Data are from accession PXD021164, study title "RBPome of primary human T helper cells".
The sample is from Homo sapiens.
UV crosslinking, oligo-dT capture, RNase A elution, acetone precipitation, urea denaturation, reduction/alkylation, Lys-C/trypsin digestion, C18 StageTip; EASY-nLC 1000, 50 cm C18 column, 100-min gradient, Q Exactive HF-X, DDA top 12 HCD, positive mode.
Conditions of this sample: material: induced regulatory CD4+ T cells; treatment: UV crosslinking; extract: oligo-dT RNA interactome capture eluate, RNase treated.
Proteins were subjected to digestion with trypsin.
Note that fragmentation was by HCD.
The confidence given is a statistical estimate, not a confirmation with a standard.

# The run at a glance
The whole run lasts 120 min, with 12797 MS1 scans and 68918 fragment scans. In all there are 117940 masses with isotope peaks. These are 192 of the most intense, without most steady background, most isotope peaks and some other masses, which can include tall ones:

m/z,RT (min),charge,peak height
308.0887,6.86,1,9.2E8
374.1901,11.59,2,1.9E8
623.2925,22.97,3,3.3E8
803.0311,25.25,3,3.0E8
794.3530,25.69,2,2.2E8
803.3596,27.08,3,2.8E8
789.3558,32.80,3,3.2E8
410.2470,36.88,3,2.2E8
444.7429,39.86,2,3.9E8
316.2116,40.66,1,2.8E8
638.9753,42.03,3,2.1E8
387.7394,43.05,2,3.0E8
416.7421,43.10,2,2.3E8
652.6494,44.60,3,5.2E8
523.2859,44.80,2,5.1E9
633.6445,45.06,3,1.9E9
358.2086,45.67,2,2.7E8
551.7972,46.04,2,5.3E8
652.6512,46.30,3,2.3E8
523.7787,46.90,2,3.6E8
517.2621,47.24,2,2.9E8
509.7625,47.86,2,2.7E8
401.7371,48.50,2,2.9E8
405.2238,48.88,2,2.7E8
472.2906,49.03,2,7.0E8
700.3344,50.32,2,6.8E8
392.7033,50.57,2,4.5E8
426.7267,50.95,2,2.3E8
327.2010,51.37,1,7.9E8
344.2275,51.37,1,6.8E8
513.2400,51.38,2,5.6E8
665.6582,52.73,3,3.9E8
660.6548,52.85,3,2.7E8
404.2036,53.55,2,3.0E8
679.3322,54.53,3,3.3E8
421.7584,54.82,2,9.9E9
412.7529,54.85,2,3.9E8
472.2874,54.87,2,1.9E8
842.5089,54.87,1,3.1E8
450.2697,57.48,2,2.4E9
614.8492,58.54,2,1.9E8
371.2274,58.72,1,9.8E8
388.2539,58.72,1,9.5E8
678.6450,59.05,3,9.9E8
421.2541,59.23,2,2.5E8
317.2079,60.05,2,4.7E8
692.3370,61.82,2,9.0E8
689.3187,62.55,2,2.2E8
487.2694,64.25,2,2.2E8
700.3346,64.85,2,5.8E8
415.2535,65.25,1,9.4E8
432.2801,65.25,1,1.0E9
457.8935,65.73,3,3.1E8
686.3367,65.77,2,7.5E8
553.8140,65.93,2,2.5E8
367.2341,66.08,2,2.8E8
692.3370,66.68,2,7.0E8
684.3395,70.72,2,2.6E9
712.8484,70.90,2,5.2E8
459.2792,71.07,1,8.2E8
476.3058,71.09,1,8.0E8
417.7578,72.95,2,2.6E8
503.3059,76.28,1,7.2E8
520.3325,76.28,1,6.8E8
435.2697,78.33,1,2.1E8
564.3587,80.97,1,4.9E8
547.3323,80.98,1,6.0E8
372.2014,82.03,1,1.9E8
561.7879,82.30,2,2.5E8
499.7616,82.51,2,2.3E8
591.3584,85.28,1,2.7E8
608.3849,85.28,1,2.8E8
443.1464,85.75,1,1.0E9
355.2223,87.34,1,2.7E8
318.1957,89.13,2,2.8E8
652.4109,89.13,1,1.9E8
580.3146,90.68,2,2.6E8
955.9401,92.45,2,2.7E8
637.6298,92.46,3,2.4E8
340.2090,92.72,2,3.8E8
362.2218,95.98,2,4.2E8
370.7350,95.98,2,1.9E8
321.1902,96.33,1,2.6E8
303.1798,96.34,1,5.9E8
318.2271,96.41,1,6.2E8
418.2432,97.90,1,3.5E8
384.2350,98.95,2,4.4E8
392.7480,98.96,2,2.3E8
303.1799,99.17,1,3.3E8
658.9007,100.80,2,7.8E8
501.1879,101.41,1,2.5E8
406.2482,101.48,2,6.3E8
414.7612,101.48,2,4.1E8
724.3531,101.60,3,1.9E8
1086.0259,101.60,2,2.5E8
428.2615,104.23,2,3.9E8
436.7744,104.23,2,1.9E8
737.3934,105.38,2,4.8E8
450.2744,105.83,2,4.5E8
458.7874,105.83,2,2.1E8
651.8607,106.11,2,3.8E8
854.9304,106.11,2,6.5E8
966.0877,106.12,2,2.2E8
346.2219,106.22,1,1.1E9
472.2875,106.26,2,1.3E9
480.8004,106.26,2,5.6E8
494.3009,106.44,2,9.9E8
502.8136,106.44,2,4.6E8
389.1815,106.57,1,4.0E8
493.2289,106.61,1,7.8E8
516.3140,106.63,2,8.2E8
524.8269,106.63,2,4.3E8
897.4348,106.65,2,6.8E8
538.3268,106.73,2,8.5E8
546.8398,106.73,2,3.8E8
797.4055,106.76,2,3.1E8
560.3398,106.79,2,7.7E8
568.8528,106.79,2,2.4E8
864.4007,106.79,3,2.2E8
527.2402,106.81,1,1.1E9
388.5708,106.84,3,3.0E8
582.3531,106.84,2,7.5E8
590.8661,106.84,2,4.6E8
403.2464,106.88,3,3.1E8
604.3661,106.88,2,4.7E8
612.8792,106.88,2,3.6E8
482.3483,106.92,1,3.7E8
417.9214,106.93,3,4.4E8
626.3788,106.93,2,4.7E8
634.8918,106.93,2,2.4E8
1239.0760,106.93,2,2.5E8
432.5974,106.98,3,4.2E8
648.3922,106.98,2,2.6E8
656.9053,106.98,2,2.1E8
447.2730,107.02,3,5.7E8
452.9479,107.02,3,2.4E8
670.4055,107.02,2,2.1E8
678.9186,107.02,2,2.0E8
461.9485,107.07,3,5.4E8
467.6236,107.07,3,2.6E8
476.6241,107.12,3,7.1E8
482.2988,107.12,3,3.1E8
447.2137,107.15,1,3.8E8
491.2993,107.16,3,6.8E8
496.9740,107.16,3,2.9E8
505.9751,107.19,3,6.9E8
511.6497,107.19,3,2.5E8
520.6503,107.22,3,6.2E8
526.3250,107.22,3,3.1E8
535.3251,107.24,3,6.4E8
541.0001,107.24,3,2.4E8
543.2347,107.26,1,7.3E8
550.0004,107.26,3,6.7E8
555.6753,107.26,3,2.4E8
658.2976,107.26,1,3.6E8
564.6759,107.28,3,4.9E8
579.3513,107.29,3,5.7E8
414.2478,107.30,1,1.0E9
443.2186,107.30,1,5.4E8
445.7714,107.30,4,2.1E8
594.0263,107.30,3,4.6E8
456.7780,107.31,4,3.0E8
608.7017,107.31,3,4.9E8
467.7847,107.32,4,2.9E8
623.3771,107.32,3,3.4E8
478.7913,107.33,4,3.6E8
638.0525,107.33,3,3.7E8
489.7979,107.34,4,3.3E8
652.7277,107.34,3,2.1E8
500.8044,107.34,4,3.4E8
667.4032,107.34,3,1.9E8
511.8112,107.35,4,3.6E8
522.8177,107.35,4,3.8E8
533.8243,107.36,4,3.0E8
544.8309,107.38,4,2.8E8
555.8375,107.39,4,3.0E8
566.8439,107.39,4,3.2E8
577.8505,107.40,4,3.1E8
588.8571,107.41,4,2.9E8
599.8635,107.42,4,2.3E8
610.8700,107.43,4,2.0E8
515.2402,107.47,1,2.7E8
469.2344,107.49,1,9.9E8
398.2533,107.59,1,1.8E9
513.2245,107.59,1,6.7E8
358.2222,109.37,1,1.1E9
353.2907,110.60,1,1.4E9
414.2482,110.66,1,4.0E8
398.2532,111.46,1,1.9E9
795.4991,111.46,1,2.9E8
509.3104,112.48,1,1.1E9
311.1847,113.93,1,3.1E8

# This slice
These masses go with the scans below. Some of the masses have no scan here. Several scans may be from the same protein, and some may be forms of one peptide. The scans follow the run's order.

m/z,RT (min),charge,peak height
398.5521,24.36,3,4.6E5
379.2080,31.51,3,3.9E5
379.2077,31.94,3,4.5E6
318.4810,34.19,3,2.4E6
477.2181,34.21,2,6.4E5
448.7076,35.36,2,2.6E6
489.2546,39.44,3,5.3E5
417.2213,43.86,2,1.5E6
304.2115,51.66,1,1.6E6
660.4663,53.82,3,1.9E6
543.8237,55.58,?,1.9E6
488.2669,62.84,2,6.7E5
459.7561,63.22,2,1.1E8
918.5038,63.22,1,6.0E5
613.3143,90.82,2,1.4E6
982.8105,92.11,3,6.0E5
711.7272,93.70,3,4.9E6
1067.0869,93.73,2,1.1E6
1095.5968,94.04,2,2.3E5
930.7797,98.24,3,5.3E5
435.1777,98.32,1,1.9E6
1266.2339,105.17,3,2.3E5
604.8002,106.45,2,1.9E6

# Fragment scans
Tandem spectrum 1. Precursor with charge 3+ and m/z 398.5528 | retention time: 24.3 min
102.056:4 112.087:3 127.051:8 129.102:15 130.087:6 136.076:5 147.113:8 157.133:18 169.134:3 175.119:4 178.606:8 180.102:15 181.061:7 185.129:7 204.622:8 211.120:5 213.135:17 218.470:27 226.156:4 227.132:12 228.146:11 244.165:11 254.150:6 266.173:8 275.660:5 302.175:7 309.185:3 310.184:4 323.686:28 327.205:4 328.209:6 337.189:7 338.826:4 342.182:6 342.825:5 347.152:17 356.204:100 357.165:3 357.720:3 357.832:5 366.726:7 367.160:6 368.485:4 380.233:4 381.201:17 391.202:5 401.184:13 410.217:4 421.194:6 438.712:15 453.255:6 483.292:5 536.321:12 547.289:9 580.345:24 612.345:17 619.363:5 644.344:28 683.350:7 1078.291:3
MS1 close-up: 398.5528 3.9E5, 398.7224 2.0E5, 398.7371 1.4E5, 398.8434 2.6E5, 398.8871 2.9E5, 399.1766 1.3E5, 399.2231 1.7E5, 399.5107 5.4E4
First choice: ARQPPPGVM(ox)PK (almost certain, 99%)
Protein: CCR4-NOT transcription complex subunit 1 (CNOT1, A5YKK6)
Fragment annotation: y1 +K 147.113, y2 +P 244.165, y3 +M(ox) 391.202, y5 +GV 547.289, y6 +P 644.344, b2 +AR 228.146, b3 +Q 356.204, b3(2+) 178.606, b4 +P 453.255, b4(2+) 227.132, b5(2+) +P 275.660, y1-H2O 129.102, y1-NH3 130.087, y2-H2O 226.156, y3-CH4SO 327.205, y5-CH4SO 483.292, y6-CH4SO 580.345, b2-NH3 211.120, a3 328.209, int. PGV 254.150, int. PGVM(ox) 401.184, imm. R-NH3 112.087

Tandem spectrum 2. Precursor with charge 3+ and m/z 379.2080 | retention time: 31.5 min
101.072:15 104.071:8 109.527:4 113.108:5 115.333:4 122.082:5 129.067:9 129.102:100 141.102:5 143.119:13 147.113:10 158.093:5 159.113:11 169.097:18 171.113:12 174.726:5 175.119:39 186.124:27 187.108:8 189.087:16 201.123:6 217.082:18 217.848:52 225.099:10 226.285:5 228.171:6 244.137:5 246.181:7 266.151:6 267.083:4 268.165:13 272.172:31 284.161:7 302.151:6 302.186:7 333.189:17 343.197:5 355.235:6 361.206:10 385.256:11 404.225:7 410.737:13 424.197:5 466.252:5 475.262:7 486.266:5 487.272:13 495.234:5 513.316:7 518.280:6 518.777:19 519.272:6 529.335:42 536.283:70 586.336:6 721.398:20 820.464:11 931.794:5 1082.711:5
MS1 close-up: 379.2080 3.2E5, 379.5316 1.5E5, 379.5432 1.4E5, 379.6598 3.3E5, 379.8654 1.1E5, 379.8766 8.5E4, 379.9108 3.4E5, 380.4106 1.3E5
First choice: VSEVK(cam)PTYR (highly likely, 90%)
Protein: Transcriptional activator protein Pur-alpha (PURA, Q00577)
Fragment annotation: y1 +R 175.119, y4 +PTY 536.283, y5 +K(cam) 721.398, y5(2+) 361.206, y6 +V 820.464, y6(2+) 410.737, y7(2+) +E 475.262, y8(2+) +S 518.777, b2 +VS 187.108, y1-NH3 158.093, y4-H2O 518.280, y7-H2O(2+) 466.252, b2-H2O 169.097, a2 159.113

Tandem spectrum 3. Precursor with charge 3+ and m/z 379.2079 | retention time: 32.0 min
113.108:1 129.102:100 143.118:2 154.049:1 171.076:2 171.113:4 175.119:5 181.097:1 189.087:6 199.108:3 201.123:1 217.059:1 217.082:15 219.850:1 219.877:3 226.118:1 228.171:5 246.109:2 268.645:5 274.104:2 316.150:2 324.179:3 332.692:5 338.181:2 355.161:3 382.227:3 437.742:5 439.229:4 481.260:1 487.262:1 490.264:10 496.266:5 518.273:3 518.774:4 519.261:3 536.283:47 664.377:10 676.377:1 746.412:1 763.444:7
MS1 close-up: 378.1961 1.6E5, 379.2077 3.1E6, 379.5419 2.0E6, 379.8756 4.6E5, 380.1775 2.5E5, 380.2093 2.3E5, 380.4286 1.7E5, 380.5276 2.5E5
First choice: (cam)-VSEVKPTYR (more likely than not, 70%)
Protein: Transcriptional activator protein Pur-alpha (PURA, Q00577), if the peptide is right
Fragment annotation: y1 +R 175.119, y2 +Y 338.181, y3 +T 439.229, y4 +P 536.283, y4(2+) 268.645, y5 +K 664.377, y5(2+) 332.692, y6 +V 763.444, y6(2+) 382.227, y8(2+) +SE 490.264, y4-H2O 518.273, y4-NH3 519.261, y5-NH3(2+) 324.179, y6-NH3 746.412, y7-H2O(2+) 437.742, b2-H2O 226.118, b3-H2O 355.161, a1 129.102, int. PT-CO 171.113, int. PT-H2O 181.097, int. SE-CO 189.087, int. PT 199.108, int. SE 217.082, int. VK 228.171, int. SEV 316.150

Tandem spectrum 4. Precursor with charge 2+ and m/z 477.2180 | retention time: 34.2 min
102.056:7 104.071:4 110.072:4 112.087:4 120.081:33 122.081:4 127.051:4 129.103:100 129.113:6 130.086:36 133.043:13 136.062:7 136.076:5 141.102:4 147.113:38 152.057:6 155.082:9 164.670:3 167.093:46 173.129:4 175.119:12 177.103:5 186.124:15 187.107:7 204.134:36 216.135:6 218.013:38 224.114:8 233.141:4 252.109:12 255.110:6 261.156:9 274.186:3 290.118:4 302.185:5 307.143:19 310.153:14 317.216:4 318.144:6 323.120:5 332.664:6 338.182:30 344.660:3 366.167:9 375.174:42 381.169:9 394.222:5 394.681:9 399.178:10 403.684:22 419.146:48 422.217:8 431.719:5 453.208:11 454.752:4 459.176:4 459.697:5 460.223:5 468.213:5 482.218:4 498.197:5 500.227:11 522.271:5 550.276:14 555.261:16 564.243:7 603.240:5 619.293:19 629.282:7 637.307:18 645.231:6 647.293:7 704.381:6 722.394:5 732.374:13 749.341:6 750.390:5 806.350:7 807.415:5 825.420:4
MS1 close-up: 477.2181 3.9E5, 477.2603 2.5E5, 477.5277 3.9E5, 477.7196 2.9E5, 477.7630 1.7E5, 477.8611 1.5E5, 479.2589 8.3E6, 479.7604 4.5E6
First choice: FGH(cam)TFC(cam)K (highly likely, 90%)
Protein: Transcriptional activator protein Pur-alpha (PURA, Q00577)
Fragment annotation: y1 +K 147.113, y2 +C(cam) 307.143, y4 +TF 555.261, y5 +H(cam) 749.341, y5(2+) 375.174, y6(2+) +G 403.684, b3 +FGH(cam) 399.178, b4 +T 500.227, b5 +F 647.293, y1-H2O 129.103, y1-NH3 130.086, y2-NH3 290.118, y5-H2O(2+) 366.167, y6-H2O(2+) 394.681, b3-H2O 381.169, b4-H2O 482.218, b5-H2O 629.282, a2 177.103, parent-H2O(2+) 468.213, imm. H 110.072, imm. F 120.081, imm. C(cam) 133.043

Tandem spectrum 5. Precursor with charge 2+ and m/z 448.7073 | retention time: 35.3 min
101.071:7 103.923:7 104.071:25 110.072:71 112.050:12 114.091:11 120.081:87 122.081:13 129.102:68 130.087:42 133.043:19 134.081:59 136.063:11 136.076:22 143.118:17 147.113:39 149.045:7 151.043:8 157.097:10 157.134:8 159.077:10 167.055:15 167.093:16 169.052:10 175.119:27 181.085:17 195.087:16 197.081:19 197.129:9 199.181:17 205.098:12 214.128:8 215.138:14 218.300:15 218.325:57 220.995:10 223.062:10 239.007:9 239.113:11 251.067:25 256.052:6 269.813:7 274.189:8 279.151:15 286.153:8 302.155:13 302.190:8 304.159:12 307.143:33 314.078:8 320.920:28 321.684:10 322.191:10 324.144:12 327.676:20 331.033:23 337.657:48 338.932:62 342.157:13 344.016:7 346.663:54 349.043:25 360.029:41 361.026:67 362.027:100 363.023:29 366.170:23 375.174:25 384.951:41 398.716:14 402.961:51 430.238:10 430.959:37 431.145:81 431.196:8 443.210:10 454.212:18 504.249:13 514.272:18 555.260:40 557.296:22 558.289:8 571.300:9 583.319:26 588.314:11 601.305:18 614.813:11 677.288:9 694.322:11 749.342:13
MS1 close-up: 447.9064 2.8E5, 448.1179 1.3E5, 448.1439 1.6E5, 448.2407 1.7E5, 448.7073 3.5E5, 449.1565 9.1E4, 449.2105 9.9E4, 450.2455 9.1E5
Compared with scan 4, the neutral mass is about 57.02 Da lighter. The peaks in common include scan 4's y1, y2 and y4. Shifted by that mass, divided by the ion's charge: scan 4's b3 to 342.157, y5(2+) to 346.663, y6(2+) to 375.174.
First choice: FGHTFC(cam)K (almost certain, 99%)
Protein: Transcriptional activator protein Pur-alpha (PURA, Q00577)
Fragment annotation: y1 +K 147.113, y2 +C(cam) 307.143, y3 +F 454.212, y4 +T 555.260, y5(2+) +H 346.663, y6 +G 749.342, y6(2+) 375.174, b2 +FG 205.098, b3 +H 342.157, y1-H2O 129.102, y1-NH3 130.087, y5-H2O(2+) 337.657, y6-H2O(2+) 366.170, b3-H2O 324.144, imm. H 110.072, imm. F 120.081, imm. C(cam) 133.043

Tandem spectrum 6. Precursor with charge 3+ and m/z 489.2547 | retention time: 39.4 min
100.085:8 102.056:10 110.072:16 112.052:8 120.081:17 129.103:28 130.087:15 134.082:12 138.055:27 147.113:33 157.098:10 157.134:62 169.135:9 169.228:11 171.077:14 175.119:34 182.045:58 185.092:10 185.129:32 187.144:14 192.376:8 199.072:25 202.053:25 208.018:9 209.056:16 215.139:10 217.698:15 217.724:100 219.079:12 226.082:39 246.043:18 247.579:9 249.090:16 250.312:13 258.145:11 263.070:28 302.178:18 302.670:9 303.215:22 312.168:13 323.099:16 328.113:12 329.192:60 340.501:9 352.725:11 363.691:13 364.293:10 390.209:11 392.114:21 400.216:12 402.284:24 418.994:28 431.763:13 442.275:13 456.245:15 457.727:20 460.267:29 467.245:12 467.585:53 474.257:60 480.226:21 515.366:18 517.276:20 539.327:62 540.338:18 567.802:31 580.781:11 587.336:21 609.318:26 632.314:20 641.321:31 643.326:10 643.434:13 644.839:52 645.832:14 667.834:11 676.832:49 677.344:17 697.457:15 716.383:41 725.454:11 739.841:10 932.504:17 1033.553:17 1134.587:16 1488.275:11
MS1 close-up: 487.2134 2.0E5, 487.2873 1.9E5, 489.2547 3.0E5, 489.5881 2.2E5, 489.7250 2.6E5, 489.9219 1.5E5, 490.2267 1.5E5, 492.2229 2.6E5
First choice: IAM(ox)TTC(cam)EQIVRK (almost certain, 99%)
Protein: CCR4-NOT transcription complex subunit 1 (CNOT1, A5YKK6)
Fragment annotation: y1 +K 147.113, y2 +R 303.215, y3 +V 402.284, y4 +I 515.366, y5 +Q 643.434, y7 +C(cam)E 932.504, y8 +T 1033.553, y8(2+) 517.276, y9 +T 1134.587, y9(2+) 567.802, y10(2+) +M(ox) 641.321, y11(2+) +A 676.832, b2 +IA 185.129, y1-H2O 129.103, y1-NH3 130.087, y10-CH4SO(2+) 609.318, y10-H2O(2+) 632.314, y11-CH4SO(2+) 644.839, y11-H2O(2+) 667.834, a2 157.134, imm. E 102.056

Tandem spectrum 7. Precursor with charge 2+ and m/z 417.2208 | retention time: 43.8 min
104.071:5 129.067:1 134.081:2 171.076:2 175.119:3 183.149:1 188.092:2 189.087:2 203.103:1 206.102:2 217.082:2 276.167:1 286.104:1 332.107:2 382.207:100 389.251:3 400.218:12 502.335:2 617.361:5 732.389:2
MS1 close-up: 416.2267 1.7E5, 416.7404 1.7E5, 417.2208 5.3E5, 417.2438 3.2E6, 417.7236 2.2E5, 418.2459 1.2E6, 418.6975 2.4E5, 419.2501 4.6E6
First choice: TDDLITR (highly likely, 90%)
Protein: CCR4-NOT transcription complex subunit 1 (CNOT1, A5YKK6)
Fragment annotation: y1 +R 175.119, y2 +T 276.167, y3 +I 389.251, y4 +L 502.335, y5 +D 617.361, y6 +D 732.389, b2 +TD 217.082, b3 +D 332.107, a2 189.087

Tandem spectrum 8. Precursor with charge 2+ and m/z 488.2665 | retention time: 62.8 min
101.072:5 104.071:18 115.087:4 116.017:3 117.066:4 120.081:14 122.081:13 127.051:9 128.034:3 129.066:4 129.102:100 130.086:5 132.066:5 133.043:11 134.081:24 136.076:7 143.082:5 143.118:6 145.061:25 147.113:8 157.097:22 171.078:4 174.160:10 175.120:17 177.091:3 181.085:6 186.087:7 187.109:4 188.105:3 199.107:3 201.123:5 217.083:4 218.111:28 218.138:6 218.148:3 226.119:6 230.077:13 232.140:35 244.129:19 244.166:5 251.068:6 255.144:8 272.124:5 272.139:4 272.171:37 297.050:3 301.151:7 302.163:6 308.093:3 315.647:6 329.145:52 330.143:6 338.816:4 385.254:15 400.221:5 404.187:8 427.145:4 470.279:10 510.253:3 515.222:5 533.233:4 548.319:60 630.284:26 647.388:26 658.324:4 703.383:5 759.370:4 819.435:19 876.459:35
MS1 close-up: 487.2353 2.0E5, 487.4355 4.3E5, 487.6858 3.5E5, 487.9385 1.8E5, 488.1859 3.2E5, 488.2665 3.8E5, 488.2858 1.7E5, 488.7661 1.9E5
First choice: VGD(cam)VYIPR (highly likely, 85%)
Protein: Serine/arginine-rich splicing factor 2 (SRSF2, Q01130) (or a close relative)
Fragment annotation: y1 +R 175.120, y2 +P 272.171, y3 +I 385.254, y4 +Y 548.319, y5 +V 647.388, y6 +D(cam) 819.435, y7 +G 876.459, b2 +VG 157.097, b3 +D(cam) 329.145, y2-NH3 255.144, a2 129.102, a3 301.151, int. GD(cam) 230.077, int. D(cam)V-CO 244.129, int. D(cam)V 272.124, imm. Y 136.076

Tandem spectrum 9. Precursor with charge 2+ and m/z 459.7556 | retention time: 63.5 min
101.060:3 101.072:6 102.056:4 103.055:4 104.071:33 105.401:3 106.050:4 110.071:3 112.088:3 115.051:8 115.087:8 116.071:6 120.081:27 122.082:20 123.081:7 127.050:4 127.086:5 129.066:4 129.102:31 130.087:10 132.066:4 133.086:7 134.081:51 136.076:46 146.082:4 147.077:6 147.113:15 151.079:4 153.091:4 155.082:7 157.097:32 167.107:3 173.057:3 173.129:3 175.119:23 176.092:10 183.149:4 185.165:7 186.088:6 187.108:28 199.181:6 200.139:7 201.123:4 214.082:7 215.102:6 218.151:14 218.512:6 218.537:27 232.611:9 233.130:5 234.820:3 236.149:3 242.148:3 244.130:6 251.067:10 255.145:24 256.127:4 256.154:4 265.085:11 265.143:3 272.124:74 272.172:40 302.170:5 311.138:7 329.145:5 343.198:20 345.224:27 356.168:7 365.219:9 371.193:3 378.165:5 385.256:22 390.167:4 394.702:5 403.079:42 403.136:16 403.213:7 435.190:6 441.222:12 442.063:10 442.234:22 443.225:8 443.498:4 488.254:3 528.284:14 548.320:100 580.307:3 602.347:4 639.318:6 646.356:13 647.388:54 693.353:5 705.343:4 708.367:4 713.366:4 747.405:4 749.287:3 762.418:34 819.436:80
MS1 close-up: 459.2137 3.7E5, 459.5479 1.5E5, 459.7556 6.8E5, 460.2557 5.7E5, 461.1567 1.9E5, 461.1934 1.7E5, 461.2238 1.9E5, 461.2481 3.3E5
Compared with scan 8, the neutral mass is about 57.02 Da lighter. Recurring here: that scan's b2, y1, y2, y3, y4 and y5. Shifted by that mass: that scan's b3 to 272.124, y6 to 762.418, y7 to 819.436.
First choice: VGDVYIPR (almost certain, 99%)
Protein: Serine/arginine-rich splicing factor 2 (SRSF2, Q01130) (or a close relative)
Fragment annotation: y1 +R 175.119, y2 +P 272.172, y3 +I 385.256, y4 +Y 548.320, y5 +V 647.388, y6 +D 762.418, y7 +G 819.436, b2 +VG 157.097, b3 +D 272.124, b4 +V 371.193, y2-NH3 255.145, a2 129.102, a3 244.130, a4 343.198, int. GD 173.057, int. DV-CO 187.108, int. DV 215.102, int. DVY 378.165, int. GDVY 435.190, imm. R-NH3 112.088, imm. Y 136.076

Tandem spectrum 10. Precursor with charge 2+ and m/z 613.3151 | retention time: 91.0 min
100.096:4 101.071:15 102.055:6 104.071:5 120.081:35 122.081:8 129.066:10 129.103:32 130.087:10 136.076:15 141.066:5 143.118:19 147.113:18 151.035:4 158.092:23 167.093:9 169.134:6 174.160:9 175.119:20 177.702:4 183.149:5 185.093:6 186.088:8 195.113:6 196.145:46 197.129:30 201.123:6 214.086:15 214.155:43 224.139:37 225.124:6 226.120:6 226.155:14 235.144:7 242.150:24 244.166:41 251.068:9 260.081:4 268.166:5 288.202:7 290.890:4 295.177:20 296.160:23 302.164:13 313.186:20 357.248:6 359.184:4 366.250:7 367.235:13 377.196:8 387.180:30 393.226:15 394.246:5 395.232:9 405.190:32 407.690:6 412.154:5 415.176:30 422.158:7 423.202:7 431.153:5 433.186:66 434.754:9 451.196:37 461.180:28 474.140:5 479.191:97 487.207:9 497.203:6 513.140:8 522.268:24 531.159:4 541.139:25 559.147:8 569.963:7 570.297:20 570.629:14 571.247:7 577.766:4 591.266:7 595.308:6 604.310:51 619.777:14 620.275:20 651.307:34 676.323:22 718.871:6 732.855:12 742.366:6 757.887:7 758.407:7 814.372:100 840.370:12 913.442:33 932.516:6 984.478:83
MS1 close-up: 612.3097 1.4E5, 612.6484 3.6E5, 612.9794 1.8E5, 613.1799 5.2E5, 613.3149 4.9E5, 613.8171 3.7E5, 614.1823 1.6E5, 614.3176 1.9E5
First choice: QLAVYEEFAR (almost certain, 99%)
Protein: CCR4-NOT transcription complex subunit 1 (CNOT1, A5YKK6)
Fragment annotation: y1 +R 175.119, y3 +FA 393.226, y4 +E 522.268, y5 +E 651.307, y6 +Y 814.372, y6(2+) 407.690, y7 +V 913.442, y8 +A 984.478, b2 +QL 242.150, b3 +A 313.186, y1-NH3 158.092, b2-H2O 224.139, b2-NH3 225.124, b3-H2O 295.177, b3-NH3 296.160, b4-H2O 394.246, b4-NH3 395.232, a1 101.071, a2 214.155, parent-H2O(2+) 604.310, int. YEE 422.158, imm. E 102.055, imm. F 120.081, imm. Y 136.076

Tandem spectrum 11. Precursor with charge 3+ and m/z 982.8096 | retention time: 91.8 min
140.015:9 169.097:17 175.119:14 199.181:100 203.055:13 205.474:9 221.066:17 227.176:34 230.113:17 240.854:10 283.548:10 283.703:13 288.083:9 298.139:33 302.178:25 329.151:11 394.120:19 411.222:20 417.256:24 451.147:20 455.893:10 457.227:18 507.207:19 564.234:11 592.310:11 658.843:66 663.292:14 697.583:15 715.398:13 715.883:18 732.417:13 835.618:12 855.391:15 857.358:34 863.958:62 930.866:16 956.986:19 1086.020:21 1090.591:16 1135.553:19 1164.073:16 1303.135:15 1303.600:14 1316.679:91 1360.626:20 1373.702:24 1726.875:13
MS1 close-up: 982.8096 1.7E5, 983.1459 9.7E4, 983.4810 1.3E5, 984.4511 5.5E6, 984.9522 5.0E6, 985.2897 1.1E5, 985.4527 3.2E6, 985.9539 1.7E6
First choice: LIDDYGVEEE(cam)PAELPEGTSLTVDNKR (more likely than not, 70%) / LIDDYGVEE(cam)EPAELPEGTSLTVDNKR (less likely, 10%) / LIDDYGVE(cam)EEPAELPEGTSLTVDNKR (less likely, 10%)
Protein: Transcriptional activator protein Pur-alpha (PURA, Q00577)
Fragment annotation (top candidate): y1 +R 175.119, y3 +NK 417.256, y10 1090.591, y12 +PE 1316.679, y12(2+) 658.843, y13(2+) +L 715.398, y16 +PAE 1726.875, y16(2+) 863.958, y17(2+) +E(cam) 956.986, y19(2+) +EE 1086.020, y20(2+) +V 1135.553, y21(2+) +G 1164.073, y23(2+) +DY 1303.135, y24(2+) +D 1360.626, b2 +LI 227.176, b4 +DD 457.227, a2 199.181, int. PA 169.097, int. PAE 298.139, int. PAEL 411.222, int. DDYG 451.147, int. IDDY 507.207

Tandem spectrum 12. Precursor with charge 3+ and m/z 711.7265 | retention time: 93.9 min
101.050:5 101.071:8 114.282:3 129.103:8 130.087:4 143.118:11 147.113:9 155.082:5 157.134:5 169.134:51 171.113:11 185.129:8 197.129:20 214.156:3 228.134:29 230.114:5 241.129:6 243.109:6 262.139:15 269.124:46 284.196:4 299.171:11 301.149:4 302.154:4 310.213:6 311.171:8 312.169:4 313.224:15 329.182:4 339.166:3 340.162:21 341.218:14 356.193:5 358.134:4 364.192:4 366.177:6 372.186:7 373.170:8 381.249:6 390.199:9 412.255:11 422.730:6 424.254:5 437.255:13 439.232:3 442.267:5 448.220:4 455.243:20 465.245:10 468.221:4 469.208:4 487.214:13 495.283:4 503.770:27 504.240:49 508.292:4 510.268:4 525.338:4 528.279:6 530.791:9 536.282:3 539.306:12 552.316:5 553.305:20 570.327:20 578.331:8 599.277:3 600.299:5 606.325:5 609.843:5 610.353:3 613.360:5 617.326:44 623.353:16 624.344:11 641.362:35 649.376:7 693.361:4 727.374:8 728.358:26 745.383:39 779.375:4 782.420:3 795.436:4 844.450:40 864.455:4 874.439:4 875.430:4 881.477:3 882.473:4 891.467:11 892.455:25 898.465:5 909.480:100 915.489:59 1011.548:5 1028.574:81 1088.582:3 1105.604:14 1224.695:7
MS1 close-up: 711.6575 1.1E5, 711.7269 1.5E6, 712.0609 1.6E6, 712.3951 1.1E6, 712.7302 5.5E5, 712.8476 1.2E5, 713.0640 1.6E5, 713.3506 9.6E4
First choice: LGGLTQAPGNPVLAVQINQDK (almost certain, 99%)
Protein: Splicing factor U2AF 65 kDa subunit (U2AF2, P26368)
Fragment annotation: y1 +K 147.113, y2 +D 262.139, y3 +Q 390.199, y4 +N 504.240, y5 +I 617.326, y6 +Q 745.383, y7 +V 844.450, y7(2+) 422.730, y8 +A 915.489, y9 +L 1028.574, y11 +PV 1224.695, b2 +LG 171.113, b3 +G 228.134, b4 +L 341.218, b5 +T 442.267, b6 +Q 570.327, b7 +A 641.362, b9 +PG 795.436, b10 +N 909.480, b12 +PV 1105.604, y1-H2O 129.103, y1-NH3 130.087, y3-H2O 372.186, y3-NH3 373.170, y4-NH3 487.214, y5-NH3 600.299, y6-H2O 727.374, y6-NH3 728.358, y6-H2O(2+) 364.192, y8-NH3 898.465, y9-NH3 1011.548, b5-H2O 424.254, b6-H2O 552.316, b7-H2O 623.353, b10-H2O 891.467, b10-NH3 892.455, b12-NH3 1088.582, a2 143.118, a4 313.224, int. PG 155.082, int. LA-CO 157.134, int. PV-CO 169.134, int. LA 185.129, int. PV 197.129, int. TQ 230.114, int. NQ 243.109, int. PGN 269.124, int. VLA 284.196, int. AVQ 299.171, int. TQA 301.149, int. PVL 310.213, int. NPV 311.171, int. GGLT 329.182, int. APGN 340.162, int. QIN 356.193, int. NQD 358.134, int. PGNP 366.177, int. PVLA 381.249, int. LAVQ 412.255, int. PGNPV 465.245, int. PGNPVL 578.331, imm. Q 101.071

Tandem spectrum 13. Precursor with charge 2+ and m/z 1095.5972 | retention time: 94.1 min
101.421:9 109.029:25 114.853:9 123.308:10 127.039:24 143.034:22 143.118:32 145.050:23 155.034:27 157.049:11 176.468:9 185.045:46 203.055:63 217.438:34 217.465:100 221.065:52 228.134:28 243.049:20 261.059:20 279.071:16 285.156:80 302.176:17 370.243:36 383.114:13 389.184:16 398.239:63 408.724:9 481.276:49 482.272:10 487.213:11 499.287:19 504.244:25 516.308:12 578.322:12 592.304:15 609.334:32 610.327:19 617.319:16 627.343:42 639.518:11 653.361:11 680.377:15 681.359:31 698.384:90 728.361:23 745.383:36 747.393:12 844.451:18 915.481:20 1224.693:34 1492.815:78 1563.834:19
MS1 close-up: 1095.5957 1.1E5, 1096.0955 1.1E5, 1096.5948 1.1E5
Compared with scan 12, the neutral mass is about 57.02 Da heavier. Shared peaks include scan 12's y4, y5, y6, y7, y8 and y11. Shifted by that mass: that scan's b2 to 228.134, b3 to 285.156, b4 to 398.239, b5 to 499.287, b6 to 627.343.
First choice: (cam)-LGGLTQAPGNPVLAVQINQDK (more likely than not, 75%)
Protein: Splicing factor U2AF 65 kDa subunit (U2AF2, P26368), if the peptide is right
Fragment annotation: y4 504.244, y5 +I 617.319, y6 +Q 745.383, y7 +V 844.451, y8 +A 915.481, y11 +PVL 1224.693, y14 +PGN 1492.815, y15 +A 1563.834, b2 +(cam)-LG 228.134, b3 +G 285.156, b4 +L 398.239, b5 +T 499.287, b6 +Q 627.343, b7 +A 698.384, y4-NH3 487.213, y6-NH3 728.361, b5-H2O 481.276, b6-H2O 609.334, b6-NH3 610.327, b7-H2O 680.377, b7-NH3 681.359, a1 143.118, a4 370.243

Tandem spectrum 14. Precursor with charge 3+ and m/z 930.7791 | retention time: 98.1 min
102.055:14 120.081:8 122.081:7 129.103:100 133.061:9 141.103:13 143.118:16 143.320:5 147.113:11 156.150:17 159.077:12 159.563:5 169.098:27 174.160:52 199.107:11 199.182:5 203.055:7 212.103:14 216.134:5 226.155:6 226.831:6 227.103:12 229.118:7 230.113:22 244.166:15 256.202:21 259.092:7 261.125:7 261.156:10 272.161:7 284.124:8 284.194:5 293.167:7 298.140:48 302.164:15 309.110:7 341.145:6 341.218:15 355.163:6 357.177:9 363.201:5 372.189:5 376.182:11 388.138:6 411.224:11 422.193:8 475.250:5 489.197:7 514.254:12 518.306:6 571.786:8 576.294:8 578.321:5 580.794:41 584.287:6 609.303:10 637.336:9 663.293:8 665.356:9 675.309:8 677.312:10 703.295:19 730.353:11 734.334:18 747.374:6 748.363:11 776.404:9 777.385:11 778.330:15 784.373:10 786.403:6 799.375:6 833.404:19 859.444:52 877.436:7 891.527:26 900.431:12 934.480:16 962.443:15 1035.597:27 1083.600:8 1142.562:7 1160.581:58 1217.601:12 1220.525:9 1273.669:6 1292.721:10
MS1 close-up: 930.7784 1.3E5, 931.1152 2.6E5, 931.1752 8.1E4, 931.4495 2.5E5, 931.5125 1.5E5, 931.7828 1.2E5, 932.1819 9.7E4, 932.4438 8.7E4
First choice: (cam)-LIDDYGVEEEPAELPEGTSLTVDNK (more likely than not, 70%)
Protein: Transcriptional activator protein Pur-alpha (PURA, Q00577), if the peptide is right
Fragment annotation: y1 +K 147.113, y2 +N 261.156, y3 +D 376.182, y4 +V 475.250, y5 +T 576.294, y7 +SL 776.404, y9 +GT 934.480, y11 +PE 1160.581, y11(2+) 580.794, y12 +L 1273.669, y12(2+) 637.336, b2 +(cam)-LI 284.194, b4 +DD 514.254, b5 +Y 677.312, b6 +G 734.334, b7 +V 833.404, b8 +E 962.443, b10 +EE 1220.525, y1-H2O 129.103, y8-H2O 859.444, y11-H2O 1142.562, y11-H2O(2+) 571.786, y15-NH3(2+) 777.385, a1 143.118, a2 256.202, int. PEG 284.124, int. EPA 298.140, int. PAEL 411.224, imm. E 102.055

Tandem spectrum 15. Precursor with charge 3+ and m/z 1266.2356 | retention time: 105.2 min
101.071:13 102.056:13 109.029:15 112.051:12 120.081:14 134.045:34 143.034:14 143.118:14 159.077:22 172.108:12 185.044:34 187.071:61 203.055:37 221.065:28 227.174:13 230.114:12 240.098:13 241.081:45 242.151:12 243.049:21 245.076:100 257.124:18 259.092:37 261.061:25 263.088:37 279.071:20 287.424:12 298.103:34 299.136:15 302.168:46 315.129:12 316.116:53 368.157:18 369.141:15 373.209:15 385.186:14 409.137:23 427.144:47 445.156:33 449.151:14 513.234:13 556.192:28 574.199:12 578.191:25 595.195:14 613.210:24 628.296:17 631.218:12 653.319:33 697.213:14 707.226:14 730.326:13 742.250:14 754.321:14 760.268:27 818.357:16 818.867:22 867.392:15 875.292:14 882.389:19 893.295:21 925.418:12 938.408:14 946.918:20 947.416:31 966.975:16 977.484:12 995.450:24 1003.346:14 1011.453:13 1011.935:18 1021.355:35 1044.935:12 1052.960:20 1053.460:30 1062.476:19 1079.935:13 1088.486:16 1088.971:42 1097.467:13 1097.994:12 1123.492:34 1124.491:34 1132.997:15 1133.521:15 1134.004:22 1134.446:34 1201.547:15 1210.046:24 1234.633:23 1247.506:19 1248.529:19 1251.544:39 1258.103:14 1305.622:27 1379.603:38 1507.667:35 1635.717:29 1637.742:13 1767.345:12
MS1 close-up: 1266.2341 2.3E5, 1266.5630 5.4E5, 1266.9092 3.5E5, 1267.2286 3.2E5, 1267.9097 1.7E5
First choice: AAC(cam)E(cam)QLHQQQQQQQEETAAATLLLQGEEEGEED (less likely, 35%) / AAC(cam)EQLH(cam)QQQQQQQEETAAATLLLQGEEEGEED (less likely, 25%)
Protein: Transcriptional activator protein Pur-alpha (PURA, Q00577), if the peptide is right
Fragment annotation (top candidate): y1 +D 134.045, y2 +E 263.088, y4 +GE 449.151, y5 +E 578.191, y6 +E 707.226, y8 +GE 893.295, y9 +Q 1021.355, y10 +L 1134.446, y11 +L 1247.506, b6 730.326, b7 +H 867.392, b8 +Q 995.450, b9 +Q 1123.492, b10 +Q 1251.544, b11 +Q 1379.603, b12 +Q 1507.667, b13 +Q 1635.717, b13(2+) 818.357, b14(2+) +Q 882.389, b15(2+) +E 946.918, b16(2+) +E 1011.453, b18(2+) +TA 1097.467, b19(2+) +A 1132.997, y2-H2O 245.076, y8-H2O 875.292, y9-H2O 1003.346, b15-NH3(2+) 938.408, b17-H2O(2+) 1052.960, b17-NH3(2+) 1053.460, b18-H2O(2+) 1088.486, b18-NH3(2+) 1088.971, b19-NH3(2+) 1124.491, b21-H2O(2+) 1210.046, int. GEE-H2O 298.103, int. QGE 315.129, int. GEE 316.116, int. GEEE 445.156, imm. Q 101.071, imm. E 102.056, b15(2+)+i 947.416

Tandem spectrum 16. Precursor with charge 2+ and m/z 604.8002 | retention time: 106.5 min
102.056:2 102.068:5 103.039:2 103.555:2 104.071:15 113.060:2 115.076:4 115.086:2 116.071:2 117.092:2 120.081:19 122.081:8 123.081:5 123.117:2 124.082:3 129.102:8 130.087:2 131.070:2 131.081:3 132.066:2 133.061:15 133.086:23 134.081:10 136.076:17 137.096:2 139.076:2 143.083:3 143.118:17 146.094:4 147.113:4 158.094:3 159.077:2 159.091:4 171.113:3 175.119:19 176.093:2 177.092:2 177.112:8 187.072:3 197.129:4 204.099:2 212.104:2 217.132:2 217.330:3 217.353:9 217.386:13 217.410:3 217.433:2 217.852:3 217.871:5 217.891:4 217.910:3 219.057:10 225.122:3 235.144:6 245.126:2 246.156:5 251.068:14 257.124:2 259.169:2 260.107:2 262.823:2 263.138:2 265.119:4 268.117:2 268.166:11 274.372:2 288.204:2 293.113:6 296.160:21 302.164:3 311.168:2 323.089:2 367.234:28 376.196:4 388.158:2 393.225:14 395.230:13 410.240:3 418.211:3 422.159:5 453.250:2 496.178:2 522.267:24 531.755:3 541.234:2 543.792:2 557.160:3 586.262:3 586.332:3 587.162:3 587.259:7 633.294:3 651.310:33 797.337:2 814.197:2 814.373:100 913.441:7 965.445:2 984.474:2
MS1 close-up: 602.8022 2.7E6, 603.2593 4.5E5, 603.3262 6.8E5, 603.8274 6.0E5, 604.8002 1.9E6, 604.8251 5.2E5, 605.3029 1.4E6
Against scan 10, the neutral mass is about 17.03 Da lighter. Recurring here: that scan's y1, y3, y4, y5, y6, y7 and y8. Moved by the same mass: scan 10's b2 to 225.122, b3 to 296.160.
First choice: (pyro)-QLAVYEEFAR (almost certain, 99%)
Protein: CCR4-NOT transcription complex subunit 1 (CNOT1, A5YKK6)
Fragment annotation: y1 +R 175.119, y2 +A 246.156, y3 +F 393.225, y4 +E 522.267, y5 +E 651.310, y6 +Y 814.373, y7 +V 913.441, y8 +A 984.474, b2 +(pyro)-QL 225.122, b3 +A 296.160, b4 +V 395.230, y1-NH3 158.094, y3-NH3 376.196, y5-H2O 633.294, y6-NH3 797.337, a2 197.129, a3 268.166, a4 367.234, int. AV-CO 143.118, int. AV 171.113, int. VY-CO 235.144, int. VY 263.138, int. YE-CO 265.119, int. YE 293.113, imm. E 102.056, imm. F 120.081, imm. Y 136.076

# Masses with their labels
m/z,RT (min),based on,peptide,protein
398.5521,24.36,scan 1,ARQPPPGVM(ox)PK,CNOT1
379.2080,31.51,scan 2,VSEVK(cam)PTYR,PURA
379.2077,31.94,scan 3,(cam)-VSEVKPTYR (uncertain),"PURA, if the peptide is right"
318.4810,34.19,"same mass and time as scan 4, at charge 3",FGH(cam)TFC(cam)K,PURA
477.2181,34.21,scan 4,FGH(cam)TFC(cam)K,PURA
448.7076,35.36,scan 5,FGHTFC(cam)K,PURA
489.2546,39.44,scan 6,IAM(ox)TTC(cam)EQIVRK,CNOT1
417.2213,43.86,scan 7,TDDLITR,CNOT1
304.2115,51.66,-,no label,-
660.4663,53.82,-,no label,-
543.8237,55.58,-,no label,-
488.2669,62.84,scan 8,VGD(cam)VYIPR,SRSF2 (or a close relative)
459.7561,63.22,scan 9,VGDVYIPR,SRSF2 (or a close relative)
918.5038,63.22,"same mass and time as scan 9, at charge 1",VGDVYIPR,SRSF2 (or a close relative)
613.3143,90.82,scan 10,QLAVYEEFAR,CNOT1
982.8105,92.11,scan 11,LIDDYGVEEE(cam)PAELPEGTSLTVDNKR (site uncertain),PURA
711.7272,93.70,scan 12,LGGLTQAPGNPVLAVQINQDK,U2AF2
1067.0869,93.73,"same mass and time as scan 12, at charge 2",LGGLTQAPGNPVLAVQINQDK,U2AF2
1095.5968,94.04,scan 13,(cam)-LGGLTQAPGNPVLAVQINQDK (uncertain),"U2AF2, if the peptide is right"
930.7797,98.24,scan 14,(cam)-LIDDYGVEEEPAELPEGTSLTVDNK (uncertain),"PURA, if the peptide is right"
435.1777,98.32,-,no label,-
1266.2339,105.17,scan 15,AAC(cam)E(cam)QLHQQQQQQQEETAAATLLLQGEEEGEED (only a guess),"PURA, if the peptide is right"
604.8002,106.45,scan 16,(pyro)-QLAVYEEFAR,CNOT1

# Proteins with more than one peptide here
- Scans 1, 6, 7, 10 and 16: 4 peptides of CCR4-NOT transcription complex subunit 1 (CNOT1, A5YKK6). These scans cover residues 684-694, 1415-1426, 1568-1577 and 1891-1897 of its 2376 residues.
- Scans 2, 4, 5 and 11: 3 peptides of Transcriptional activator protein Pur-alpha (PURA, Q00577). These scans cover residues 205-230, 246-254 and 267-273 of its 322 residues. Scans 3, 14 and 15 may belong here too.